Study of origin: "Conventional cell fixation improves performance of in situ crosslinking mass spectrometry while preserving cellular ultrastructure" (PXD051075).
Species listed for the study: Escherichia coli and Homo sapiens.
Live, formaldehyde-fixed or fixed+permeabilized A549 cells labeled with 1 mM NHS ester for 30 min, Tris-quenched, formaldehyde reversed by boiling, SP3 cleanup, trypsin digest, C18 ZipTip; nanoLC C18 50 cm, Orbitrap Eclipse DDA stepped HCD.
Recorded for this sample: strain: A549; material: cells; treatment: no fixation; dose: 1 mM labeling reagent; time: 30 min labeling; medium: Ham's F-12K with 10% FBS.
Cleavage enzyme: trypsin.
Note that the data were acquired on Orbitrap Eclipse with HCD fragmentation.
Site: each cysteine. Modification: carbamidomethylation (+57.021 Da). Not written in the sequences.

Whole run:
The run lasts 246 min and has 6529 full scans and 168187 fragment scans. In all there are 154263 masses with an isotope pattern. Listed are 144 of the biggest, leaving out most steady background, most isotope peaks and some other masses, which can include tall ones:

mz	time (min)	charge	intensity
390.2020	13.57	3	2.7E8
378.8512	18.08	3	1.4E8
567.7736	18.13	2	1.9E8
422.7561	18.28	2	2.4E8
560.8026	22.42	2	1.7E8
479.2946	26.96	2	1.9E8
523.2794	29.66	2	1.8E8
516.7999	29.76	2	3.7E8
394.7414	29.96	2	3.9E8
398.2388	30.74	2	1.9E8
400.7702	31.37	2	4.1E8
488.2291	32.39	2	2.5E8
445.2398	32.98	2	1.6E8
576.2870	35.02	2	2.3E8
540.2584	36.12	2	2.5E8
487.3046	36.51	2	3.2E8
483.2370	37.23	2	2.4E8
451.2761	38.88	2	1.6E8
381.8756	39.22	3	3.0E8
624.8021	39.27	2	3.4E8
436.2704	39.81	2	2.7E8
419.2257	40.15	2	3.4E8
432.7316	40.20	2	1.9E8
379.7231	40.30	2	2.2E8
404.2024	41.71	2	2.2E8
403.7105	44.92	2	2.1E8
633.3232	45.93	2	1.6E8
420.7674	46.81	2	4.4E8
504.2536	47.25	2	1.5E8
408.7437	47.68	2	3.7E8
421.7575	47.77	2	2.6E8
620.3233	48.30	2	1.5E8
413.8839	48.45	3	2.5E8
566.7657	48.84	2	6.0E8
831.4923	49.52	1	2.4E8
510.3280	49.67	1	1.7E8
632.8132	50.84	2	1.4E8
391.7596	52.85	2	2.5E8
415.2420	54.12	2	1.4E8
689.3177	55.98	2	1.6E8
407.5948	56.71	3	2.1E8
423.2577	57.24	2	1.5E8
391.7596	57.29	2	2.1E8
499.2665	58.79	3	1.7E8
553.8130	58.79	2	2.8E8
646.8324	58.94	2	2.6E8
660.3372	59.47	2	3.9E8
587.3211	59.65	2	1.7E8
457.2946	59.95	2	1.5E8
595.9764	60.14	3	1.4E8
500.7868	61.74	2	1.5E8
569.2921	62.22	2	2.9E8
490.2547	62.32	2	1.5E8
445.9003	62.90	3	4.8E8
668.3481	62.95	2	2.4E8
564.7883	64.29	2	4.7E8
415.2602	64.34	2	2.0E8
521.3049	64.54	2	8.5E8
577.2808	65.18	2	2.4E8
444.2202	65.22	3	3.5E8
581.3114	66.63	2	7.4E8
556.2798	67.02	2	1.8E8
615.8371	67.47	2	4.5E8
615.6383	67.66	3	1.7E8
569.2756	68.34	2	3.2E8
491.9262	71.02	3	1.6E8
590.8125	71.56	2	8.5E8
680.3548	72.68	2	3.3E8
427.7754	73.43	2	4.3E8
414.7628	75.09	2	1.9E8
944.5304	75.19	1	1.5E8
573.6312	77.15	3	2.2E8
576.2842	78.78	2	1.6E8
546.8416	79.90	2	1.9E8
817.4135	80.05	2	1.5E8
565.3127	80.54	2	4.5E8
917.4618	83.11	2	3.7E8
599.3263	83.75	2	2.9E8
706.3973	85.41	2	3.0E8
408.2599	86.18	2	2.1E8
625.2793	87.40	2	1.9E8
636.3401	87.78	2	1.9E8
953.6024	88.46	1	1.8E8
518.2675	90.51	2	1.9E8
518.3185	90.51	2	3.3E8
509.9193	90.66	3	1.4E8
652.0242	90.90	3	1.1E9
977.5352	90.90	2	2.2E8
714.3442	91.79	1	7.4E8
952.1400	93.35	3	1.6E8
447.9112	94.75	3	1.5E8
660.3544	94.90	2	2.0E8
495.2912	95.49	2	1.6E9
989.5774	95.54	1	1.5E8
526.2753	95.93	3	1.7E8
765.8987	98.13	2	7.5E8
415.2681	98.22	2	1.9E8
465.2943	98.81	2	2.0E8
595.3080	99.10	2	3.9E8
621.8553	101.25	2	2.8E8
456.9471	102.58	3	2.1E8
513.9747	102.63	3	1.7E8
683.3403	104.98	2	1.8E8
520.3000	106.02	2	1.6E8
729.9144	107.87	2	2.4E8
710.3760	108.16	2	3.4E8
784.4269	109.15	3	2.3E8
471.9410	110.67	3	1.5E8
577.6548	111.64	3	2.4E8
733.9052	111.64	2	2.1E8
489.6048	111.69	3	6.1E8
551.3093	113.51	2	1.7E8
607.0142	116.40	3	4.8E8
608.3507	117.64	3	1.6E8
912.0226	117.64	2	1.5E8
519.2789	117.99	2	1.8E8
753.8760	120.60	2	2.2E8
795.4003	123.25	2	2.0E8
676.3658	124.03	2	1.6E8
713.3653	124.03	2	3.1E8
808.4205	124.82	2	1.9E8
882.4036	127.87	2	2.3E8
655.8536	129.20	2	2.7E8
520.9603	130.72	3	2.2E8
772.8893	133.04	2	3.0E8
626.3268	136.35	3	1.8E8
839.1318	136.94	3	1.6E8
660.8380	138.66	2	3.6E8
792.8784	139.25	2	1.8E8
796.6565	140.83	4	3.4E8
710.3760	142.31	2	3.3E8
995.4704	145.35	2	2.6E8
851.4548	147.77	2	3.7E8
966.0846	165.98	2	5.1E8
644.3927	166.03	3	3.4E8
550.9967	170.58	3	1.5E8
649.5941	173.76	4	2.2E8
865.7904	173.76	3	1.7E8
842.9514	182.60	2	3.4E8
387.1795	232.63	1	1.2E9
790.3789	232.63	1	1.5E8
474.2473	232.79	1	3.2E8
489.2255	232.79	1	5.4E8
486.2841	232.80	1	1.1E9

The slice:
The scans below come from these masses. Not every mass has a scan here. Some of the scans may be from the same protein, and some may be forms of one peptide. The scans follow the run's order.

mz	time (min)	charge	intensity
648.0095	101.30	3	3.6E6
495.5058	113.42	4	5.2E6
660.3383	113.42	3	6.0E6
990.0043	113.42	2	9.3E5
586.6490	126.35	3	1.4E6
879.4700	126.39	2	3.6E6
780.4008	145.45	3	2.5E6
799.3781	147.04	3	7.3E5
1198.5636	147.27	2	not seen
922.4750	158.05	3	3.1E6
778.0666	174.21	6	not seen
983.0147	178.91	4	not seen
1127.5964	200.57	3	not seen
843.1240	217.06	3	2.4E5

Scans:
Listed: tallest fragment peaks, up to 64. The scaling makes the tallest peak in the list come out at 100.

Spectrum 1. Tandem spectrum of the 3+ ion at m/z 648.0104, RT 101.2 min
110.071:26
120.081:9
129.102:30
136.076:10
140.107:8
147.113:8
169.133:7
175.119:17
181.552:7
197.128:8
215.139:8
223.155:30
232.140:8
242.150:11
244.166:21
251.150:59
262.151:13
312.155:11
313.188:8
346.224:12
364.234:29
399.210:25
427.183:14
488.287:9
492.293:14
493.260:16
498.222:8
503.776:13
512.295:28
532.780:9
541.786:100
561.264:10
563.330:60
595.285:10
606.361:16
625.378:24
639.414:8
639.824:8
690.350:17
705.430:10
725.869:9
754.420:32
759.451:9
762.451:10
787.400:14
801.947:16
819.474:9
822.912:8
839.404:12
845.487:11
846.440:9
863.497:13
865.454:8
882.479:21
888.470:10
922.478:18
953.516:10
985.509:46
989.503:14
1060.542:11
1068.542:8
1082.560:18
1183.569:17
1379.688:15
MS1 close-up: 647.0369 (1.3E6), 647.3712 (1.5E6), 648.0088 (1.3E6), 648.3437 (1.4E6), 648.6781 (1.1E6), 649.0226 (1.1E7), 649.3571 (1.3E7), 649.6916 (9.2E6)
Proposed peptide: HLLQAPVDDAQEILHSR
Posterior probability: 0.99
Alternatives: none
Annotated peaks:
imm(H)	110.07
internal-PV-CO	169.13
y1	175.12
internal-PV	197.13
a2	223.16
internal-LQ	242.15
b2	251.15
y2	262.15
internal-PVD	312.16
internal-LQA	313.19
b3-H2O	346.22
b3	364.23
y3	399.21
internal-PVDD	427.18
b4	492.29
internal-PVDDA	498.22
y4	512.30
b5	563.33
y5	625.38
y12^2	690.35
y13^2	725.87
y6	754.42
b7	759.45
y15^2	846.44
y7-NH3	865.45
y7	882.48
y8	953.52
b9	989.50
b10	1060.54
y9	1068.54
y10	1183.57
y12	1379.69

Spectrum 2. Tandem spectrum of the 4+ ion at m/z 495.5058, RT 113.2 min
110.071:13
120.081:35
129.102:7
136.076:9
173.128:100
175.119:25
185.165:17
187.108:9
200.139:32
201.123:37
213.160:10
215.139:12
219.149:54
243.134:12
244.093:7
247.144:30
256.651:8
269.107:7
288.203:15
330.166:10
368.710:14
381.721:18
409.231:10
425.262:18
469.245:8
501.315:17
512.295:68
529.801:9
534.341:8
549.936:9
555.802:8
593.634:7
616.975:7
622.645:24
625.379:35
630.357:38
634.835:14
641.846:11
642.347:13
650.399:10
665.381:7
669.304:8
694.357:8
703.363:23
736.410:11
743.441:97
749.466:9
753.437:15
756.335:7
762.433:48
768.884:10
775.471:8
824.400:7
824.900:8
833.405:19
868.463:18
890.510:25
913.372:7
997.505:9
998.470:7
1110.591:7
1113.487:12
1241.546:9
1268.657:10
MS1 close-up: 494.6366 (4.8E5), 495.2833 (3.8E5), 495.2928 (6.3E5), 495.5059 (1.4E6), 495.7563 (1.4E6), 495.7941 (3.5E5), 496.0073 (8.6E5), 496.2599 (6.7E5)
Proposed peptide: ISIEMHGTLEDQLSHLR
Posterior probability: 0.99
Alternatives: none
Annotated peaks:
imm(H)	110.07
a2	173.13
y1	175.12
b2	201.12
internal-TL	215.14
internal-IE	243.13
internal-DQ	244.09
y4^2	256.65
internal-MH	269.11
y2	288.20
internal-SIE	330.17
y6-NH3^2	368.71
y3	425.26
y12^3	469.25
y4	512.30
y9^2	555.80
y15^3	593.63
y16^3	622.65
y5	625.38
y11^2	634.84
b12-NH3^2	669.30
y12-H2O^2	694.36
y12^2	703.36
y6-NH3	736.41
y6	753.44
y13^2	768.88
y14-H2O^2	824.40
y14-NH3^2	824.90
y14^2	833.41
y7	868.46
y8	997.51
y9	1110.59
y11	1268.66
Likely also present: VFLENVIR/2 at m/z 495.29, with b2 247.14, y4 501.32, y5 630.36, y6 743.44, y7 890.51

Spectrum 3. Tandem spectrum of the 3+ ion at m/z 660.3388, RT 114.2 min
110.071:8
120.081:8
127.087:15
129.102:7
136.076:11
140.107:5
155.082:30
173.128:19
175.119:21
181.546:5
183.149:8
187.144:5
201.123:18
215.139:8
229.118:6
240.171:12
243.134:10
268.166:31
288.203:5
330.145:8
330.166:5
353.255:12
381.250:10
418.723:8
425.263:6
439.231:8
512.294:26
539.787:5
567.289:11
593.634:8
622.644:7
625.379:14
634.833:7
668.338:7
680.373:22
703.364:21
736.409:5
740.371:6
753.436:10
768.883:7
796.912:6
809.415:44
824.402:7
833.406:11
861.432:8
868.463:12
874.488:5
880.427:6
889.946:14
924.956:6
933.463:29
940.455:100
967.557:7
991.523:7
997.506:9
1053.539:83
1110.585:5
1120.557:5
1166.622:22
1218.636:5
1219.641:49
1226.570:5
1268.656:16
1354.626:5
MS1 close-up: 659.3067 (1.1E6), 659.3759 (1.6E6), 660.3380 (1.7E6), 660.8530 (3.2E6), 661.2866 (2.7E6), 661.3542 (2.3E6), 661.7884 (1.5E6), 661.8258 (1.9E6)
The same neutral mass as scan 2, in a different charge state. The peaks in common include scan 2's y9, y11, y11^2, y12^2, y13^2, y14^2, y15^3 and y16^3.
Proposed peptide: ISIEMHGTLEDQLSHLR
Posterior probability: 0.99
Alternatives: none
Annotated peaks:
imm(H)	110.07
a2	173.13
y1	175.12
b2	201.12
y2	288.20
internal-SIE	330.17
y3	425.26
y4	512.29
y15^3	593.63
y16^3	622.64
y5	625.38
y11^2	634.83
y12^2	703.36
y6-NH3	736.41
y6	753.44
y13^2	768.88
y14-H2O^2	824.40
y14^2	833.41
y7	868.46
y15^2	889.95
y16-NH3^2	924.96
y16^2	933.46
y8	997.51
y9	1110.59
b11	1226.57
y11	1268.66
b12	1354.63
Likely also present: GPILMELQTYR/2 at m/z 660.85, with b2 155.08, b3 268.17, b4 381.25, y3 439.23, y4 567.29, y5 680.37, y6 809.42, y7 940.46, y8 1053.54, y9 1166.62

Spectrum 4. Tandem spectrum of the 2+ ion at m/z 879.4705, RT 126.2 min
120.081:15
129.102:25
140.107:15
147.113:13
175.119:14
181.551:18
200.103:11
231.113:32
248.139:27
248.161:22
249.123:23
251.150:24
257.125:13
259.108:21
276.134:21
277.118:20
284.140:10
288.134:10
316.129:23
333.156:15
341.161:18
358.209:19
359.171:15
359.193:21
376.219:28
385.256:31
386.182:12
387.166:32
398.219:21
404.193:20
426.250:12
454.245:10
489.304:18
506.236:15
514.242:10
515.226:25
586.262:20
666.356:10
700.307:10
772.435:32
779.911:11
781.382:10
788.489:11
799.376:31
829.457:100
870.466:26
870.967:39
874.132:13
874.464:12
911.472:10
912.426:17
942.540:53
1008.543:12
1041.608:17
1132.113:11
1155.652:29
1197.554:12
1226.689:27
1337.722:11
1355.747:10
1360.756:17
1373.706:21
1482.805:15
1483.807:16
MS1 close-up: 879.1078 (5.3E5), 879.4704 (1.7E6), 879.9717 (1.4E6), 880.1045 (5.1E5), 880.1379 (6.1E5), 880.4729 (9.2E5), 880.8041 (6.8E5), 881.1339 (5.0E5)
Proposed peptide: QFGAQANVIGPWIQTK
Posterior probability: 0.99
Alternatives: none
Annotated peaks:
imm(F)	120.08
y1-H2O	129.10
y1	147.11
internal-AQ	200.10
a2	248.14
y2	248.16
internal-GAQ	257.13
b2-NH3	259.11
b2	276.13
internal-PW	284.14
b3-NH3	316.13
b3	333.16
internal-GPW	341.16
y3-H2O	358.21
y3-NH3	359.19
y3	376.22
b4-H2O	386.18
b4-NH3	387.17
b4	404.19
internal-IGPW	454.25
y4	489.30
b5-H2O	514.24
b5-NH3	515.23
b6-NH3	586.26
b7-NH3	700.31
y6	772.44
b8-NH3	799.38
y7	829.46
precursor-H2O^2	870.47
precursor-H2O^2 13C	870.97
b9-H2O	911.47
y8	942.54
y9	1041.61
y10	1155.65
y11	1226.69
y12-NH3	1337.72
y14	1482.81
y14 13C	1483.81

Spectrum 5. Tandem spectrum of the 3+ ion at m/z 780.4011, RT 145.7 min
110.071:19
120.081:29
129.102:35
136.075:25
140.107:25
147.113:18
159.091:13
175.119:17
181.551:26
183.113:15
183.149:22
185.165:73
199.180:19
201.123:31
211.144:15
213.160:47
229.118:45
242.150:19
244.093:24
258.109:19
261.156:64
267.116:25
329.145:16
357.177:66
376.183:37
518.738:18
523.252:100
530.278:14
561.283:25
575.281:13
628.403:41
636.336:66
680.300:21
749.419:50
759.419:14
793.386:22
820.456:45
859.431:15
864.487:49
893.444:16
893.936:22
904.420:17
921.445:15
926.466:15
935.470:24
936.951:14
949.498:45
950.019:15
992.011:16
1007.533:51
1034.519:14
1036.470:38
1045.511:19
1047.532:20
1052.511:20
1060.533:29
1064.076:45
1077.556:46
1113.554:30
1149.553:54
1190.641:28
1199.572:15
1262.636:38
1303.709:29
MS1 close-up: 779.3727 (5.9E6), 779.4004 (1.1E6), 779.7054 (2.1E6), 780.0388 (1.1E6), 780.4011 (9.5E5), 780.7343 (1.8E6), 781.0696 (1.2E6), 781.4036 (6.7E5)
Proposed peptide: IDQLEGDHQLIQEALIFDNK
Posterior probability: 0.99
Alternatives: none
Annotated peaks:
imm(H)	110.07
imm(F)	120.08
y1-H2O	129.10
y1	147.11
a2	201.12
b2	229.12
internal-QL	242.15
internal-DQ	244.09
internal-QE	258.11
y2	261.16
internal-QEA	329.15
b3	357.18
y3	376.18
b9^2	518.74
y4	523.25
y9-H2O^2	530.28
b10^2	575.28
y5	636.34
y6	749.42
y7	820.46
y16-H2O^2	926.47
y16^2	935.47
y8	949.50
y17^2	992.01
b9	1036.47
y18-NH3^2	1047.53
y9-NH3	1060.53
y9	1077.56
y19^2	1113.55
b10	1149.55
y10	1190.64
b11	1262.64

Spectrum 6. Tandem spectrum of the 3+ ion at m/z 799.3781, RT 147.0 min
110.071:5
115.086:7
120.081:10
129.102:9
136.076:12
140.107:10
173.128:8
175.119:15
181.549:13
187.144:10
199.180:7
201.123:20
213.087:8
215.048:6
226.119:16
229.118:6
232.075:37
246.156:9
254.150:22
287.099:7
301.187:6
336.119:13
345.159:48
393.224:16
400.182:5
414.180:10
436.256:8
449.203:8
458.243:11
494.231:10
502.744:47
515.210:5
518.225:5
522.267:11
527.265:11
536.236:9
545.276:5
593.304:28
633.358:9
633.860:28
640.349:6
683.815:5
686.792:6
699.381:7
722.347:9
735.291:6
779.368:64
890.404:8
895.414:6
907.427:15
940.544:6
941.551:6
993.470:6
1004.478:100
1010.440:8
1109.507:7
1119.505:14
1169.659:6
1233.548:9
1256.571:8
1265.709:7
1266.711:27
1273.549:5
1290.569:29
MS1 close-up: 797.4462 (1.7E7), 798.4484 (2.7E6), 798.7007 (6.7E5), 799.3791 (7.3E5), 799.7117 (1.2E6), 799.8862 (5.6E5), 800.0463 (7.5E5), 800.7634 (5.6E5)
Proposed peptide: ACLISLGYDIGNDPQGEAEFAR
Posterior probability: 0.99
Alternatives: none
Annotated peaks:
imm(F)	120.08
imm(Y)	136.08
internal-IS-CO	173.13
y1	175.12
internal-IS	201.12
internal-DP	213.09
internal-PQ	226.12
internal-DI	229.12
b2	232.08
y2	246.16
internal-GND	287.10
internal-GYD	336.12
b3	345.16
y3	393.22
internal-DIGN	400.18
internal-LGYD	449.20
b4	458.24
y9-NH3^2	494.23
y9^2	502.74
y4	522.27
b5-H2O	527.27
b5	545.28
y5	593.30
b6-H2O	640.35
y6	722.35
y7	779.37
y8-NH3	890.40
y8	907.43
b9	993.47
y9	1004.48
y10	1119.51
y11	1233.55
y12-NH3	1273.55
y12	1290.57

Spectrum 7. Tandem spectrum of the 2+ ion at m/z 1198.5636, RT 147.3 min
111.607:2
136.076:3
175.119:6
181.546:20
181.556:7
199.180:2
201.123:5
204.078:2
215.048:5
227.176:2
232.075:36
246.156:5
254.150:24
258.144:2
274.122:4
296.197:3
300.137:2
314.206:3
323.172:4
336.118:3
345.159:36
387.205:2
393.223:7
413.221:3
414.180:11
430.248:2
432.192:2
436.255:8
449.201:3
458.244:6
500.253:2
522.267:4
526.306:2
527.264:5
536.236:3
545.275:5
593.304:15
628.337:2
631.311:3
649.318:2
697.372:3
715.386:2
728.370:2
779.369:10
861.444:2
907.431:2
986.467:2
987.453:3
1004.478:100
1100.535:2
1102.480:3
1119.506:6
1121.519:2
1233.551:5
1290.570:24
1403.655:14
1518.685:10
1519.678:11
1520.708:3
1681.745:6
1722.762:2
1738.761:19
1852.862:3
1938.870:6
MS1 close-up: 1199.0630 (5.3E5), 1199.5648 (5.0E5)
Same neutral mass as scan 6, in a different charge state and at about the same time. Recurring here: scan 6's y4, y5, y7, y8, y9, y10, y11 and y12.
Proposed peptide: ACLISLGYDIGNDPQGEAEFAR
Posterior probability: 0.99
Alternatives: none
Annotated peaks:
imm(Y)	136.08
y1	175.12
internal-LI-CO	199.18
internal-IS	201.12
a2	204.08
internal-LI	227.18
b2	232.08
y2	246.16
internal-SLG	258.14
internal-CL	274.12
internal-LIS-H2O	296.20
internal-LIS	314.21
internal-GYD	336.12
b3	345.16
internal-CLI	387.21
y3	393.22
a4	430.25
internal-LGYD	449.20
b4	458.24
y4	522.27
b5-H2O	527.26
b5	545.28
y5	593.30
b7-H2O	697.37
b7	715.39
y7	779.37
y8	907.43
y9-H2O	986.47
y9-NH3	987.45
y9	1004.48
y10-NH3	1102.48
y10	1119.51
y11	1233.55
y12	1290.57
y13	1403.66
y14	1518.69
y14 13C	1519.68
y15	1681.75
y16	1738.76
y18	1938.87

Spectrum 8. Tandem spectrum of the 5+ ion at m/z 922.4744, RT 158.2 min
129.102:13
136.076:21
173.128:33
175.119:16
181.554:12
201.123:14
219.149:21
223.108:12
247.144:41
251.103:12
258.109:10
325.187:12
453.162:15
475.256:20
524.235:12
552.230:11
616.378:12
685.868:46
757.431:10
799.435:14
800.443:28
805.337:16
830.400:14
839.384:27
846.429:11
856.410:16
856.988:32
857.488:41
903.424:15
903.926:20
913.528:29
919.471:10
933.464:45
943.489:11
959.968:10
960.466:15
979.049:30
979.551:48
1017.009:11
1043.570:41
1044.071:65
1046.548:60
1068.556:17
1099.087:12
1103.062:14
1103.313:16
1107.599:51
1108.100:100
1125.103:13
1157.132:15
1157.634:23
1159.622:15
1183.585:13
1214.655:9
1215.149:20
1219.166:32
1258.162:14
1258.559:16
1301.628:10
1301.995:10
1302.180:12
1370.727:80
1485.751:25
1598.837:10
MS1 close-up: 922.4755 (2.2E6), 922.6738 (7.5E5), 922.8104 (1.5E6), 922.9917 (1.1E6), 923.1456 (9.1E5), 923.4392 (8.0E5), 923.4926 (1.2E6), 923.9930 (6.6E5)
Proposed peptide: SIVNYKPK[Propionyl]IDQLEGDHQLIQEALIFDNKHTNYTMEHIR isolated at M+1
Posterior probability: 0.15
Alternatives: SIVNYK[Propionyl]PKIDQLEGDHQLIQEALIFDNKHTNYTMEHIR isolated at M+1 [0.15]; other [0.70]
Too few site-determining ions to place the modification firmly.
Annotated peaks for the leading candidate:
imm(Y)	136.08
a2	173.13
y1	175.12
b2	201.12
y14^2	903.42
y14^2 13C	903.93
y15^2	959.97
y15^2 13C	960.47

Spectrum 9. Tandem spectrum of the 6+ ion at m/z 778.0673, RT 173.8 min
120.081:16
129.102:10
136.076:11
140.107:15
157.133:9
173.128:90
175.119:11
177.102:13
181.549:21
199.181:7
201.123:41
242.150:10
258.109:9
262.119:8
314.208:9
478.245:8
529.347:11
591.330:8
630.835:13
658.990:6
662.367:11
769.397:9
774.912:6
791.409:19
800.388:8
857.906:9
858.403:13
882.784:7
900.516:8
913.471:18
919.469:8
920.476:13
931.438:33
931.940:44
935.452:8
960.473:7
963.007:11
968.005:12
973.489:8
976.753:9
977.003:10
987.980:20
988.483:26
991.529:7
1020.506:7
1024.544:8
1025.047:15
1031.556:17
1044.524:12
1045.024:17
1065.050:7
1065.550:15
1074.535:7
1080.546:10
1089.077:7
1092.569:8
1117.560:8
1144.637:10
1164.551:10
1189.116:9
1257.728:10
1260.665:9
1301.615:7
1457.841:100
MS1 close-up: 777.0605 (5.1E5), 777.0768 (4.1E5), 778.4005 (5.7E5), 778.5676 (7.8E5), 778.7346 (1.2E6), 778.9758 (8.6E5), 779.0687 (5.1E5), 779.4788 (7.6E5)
Proposed peptide: SIVNYKPK[Propionyl]IDQLEGDHQLIQEALIFDNK[Propionyl]HTNYTMEHIR
Posterior probability: 0.15
Alternatives: SIVNYK[Propionyl]PKIDQLEGDHQLIQEALIFDNK[Propionyl]HTNYTMEHIR [0.15]; other [0.70]
Too few site-determining ions to place the modification firmly.
Annotated peaks for the leading candidate:
imm(F)	120.08
imm(Y)	136.08
a2	173.13
y1	175.12
b2	201.12
y15^3	658.99
y12^2	800.39
y13^2	857.91
y13^2 13C	858.40
y14^2	931.44
y14^2 13C	931.94
y15^2	987.98
y15^2 13C	988.48
y16^2	1044.52
y16^2 13C	1045.02
y9	1164.55
y10	1301.62

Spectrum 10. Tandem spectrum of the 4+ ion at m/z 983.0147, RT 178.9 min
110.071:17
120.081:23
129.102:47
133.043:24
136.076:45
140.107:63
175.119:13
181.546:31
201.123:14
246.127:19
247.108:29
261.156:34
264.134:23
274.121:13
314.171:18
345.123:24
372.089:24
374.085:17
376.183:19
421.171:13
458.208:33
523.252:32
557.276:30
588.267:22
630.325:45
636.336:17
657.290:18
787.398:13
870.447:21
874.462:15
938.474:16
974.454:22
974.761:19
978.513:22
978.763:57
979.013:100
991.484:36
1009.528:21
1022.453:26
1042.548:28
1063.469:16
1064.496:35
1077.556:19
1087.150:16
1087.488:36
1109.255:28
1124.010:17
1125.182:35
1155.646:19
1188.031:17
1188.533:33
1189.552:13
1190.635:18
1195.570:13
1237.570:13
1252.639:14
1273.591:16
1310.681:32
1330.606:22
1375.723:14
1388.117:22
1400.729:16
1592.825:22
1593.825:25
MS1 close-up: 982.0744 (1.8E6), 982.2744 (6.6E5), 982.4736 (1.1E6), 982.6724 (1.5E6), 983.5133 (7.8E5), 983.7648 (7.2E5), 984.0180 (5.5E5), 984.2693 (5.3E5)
Proposed peptide: QYEK[Propionyl]SIVNYKPK[Propionyl]IDQLEGDHQLIQEALIFDNK
Posterior probability: 0.35
Alternatives: other [0.65]
Annotated peaks:
imm(H)	110.07
imm(F)	120.08
y1-H2O	129.10
imm(Y)	136.08
y2	261.16
a2	264.13
b2-H2O	274.12
internal-EAL	314.17
y3	376.18
b3	421.17
y4	523.25
b4-NH3	588.27
y5	636.34
b6-H2O	787.40
precursor-H2O^4	978.51
precursor-NH3^4	978.76
precursor-NH3^4 13C	979.01
y9	1077.56
y10	1190.64
y22^2	1310.68

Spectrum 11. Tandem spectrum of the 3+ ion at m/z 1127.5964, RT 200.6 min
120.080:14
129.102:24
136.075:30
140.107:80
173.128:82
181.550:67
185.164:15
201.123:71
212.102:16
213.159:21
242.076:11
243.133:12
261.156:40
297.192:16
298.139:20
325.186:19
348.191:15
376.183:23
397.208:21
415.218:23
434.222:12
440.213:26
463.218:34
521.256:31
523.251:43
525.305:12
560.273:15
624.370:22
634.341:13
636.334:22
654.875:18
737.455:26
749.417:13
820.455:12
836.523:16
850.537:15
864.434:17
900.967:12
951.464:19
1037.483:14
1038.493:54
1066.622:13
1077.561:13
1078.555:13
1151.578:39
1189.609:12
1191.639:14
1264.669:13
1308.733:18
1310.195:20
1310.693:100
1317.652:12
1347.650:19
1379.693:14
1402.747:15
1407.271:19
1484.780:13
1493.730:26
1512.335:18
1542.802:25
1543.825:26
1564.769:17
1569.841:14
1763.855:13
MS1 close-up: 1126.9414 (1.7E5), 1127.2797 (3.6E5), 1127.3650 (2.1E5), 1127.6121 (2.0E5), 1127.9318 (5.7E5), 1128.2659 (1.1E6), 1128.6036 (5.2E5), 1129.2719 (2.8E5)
Proposed peptide: SIVNYK[Propionyl]PK[Propionyl]IDQLEGDHQLIQEALIFDNK
Posterior probability: 0.40
Alternatives: other [0.60]
Annotated peaks:
imm(F)	120.08
y1-H2O	129.10
imm(Y)	136.08
a2	173.13
b2	201.12
y2	261.16
y3	376.18
b4-NH3	397.21
y4	523.25
b5-NH3	560.27
y5	636.33
y6	749.42
y7	820.46
y9	1077.56
y9 13C	1078.56
y22^2	1310.69
y23^2	1402.75

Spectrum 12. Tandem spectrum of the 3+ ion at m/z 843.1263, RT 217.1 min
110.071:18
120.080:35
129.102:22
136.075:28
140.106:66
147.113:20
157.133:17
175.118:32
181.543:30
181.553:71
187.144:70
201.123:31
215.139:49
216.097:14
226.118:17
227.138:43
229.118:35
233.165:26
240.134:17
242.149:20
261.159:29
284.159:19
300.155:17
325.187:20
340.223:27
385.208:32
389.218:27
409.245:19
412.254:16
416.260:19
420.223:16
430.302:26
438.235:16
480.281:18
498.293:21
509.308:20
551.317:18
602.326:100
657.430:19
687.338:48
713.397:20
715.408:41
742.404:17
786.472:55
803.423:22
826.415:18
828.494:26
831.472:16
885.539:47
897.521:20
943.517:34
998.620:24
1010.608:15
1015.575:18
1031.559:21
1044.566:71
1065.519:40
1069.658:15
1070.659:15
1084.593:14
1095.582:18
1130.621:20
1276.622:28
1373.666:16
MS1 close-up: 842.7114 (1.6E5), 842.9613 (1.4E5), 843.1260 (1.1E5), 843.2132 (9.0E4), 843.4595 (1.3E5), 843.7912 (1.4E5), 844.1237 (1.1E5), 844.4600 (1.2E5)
Proposed peptide: FLQPVQK[Propionyl]IDMNLTDLLGELQR
Posterior probability: 0.90
Alternatives: none
Annotated peaks:
imm(F)	120.08
y1	175.12
a2	233.17
b2	261.16
internal-LGE	300.16
internal-QPV	325.19
b3	389.22
internal-VQK[Propionyl]	412.25
y3	416.26
internal-PVQK[Propionyl]	509.31
y5	602.33
b6	713.40
y6	715.41
b12^2	742.40
y7	828.49
b7	897.52
y8	943.52
b8	1010.61
y9	1044.57

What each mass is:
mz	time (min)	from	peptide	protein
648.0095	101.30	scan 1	HLLQAPVDDAQEILHSR	SEC23A
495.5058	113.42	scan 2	ISIEMHGTLEDQLSHLR	ACTN1
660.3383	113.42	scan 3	ISIEMHGTLEDQLSHLR	ACTN1
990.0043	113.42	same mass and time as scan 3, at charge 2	ISIEMHGTLEDQLSHLR	ACTN1
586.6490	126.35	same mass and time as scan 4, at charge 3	QFGAQANVIGPWIQTK	ACTN1
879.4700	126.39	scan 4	QFGAQANVIGPWIQTK	ACTN1
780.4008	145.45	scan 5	IDQLEGDHQLIQEALIFDNK	ACTN1
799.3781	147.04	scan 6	ACLISLGYDIGNDPQGEAEFAR	ACTN1
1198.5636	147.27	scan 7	ACLISLGYDIGNDPQGEAEFAR	ACTN1
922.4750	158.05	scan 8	SIVNYKPK[Propionyl]IDQLEGDHQLIQEALIFDNKHTNYTMEHIR isolated at M+1 (only a guess)	ACTN1, if the peptide is right
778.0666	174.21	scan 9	SIVNYKPK[Propionyl]IDQLEGDHQLIQEALIFDNK[Propionyl]HTNYTMEHIR (only a guess)	ACTN1, if the peptide is right
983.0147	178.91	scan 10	QYEK[Propionyl]SIVNYKPK[Propionyl]IDQLEGDHQLIQEALIFDNK (only a guess)	ACTN1, if the peptide is right
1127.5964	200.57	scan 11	SIVNYK[Propionyl]PK[Propionyl]IDQLEGDHQLIQEALIFDNK (only a guess)	ACTN1, if the peptide is right
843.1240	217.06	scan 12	FLQPVQK[Propionyl]IDMNLTDLLGELQR	SEC23A

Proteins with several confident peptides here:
- Scans 1 and 12: 2 peptides of Protein transport protein Sec23A (SEC23A, Q15436). These scans cover residues 229-249 and 683-699 of its 765 residues.
- Scans 2, 3, 4, 5, 6 and 7: 4 peptides of Alpha-actinin-1 (ACTN1, P12814). These scans cover residues 634-649, 656-672, 685-704 and 773-794 of its 892 residues. Scans 8, 9, 10 and 11 may belong here too.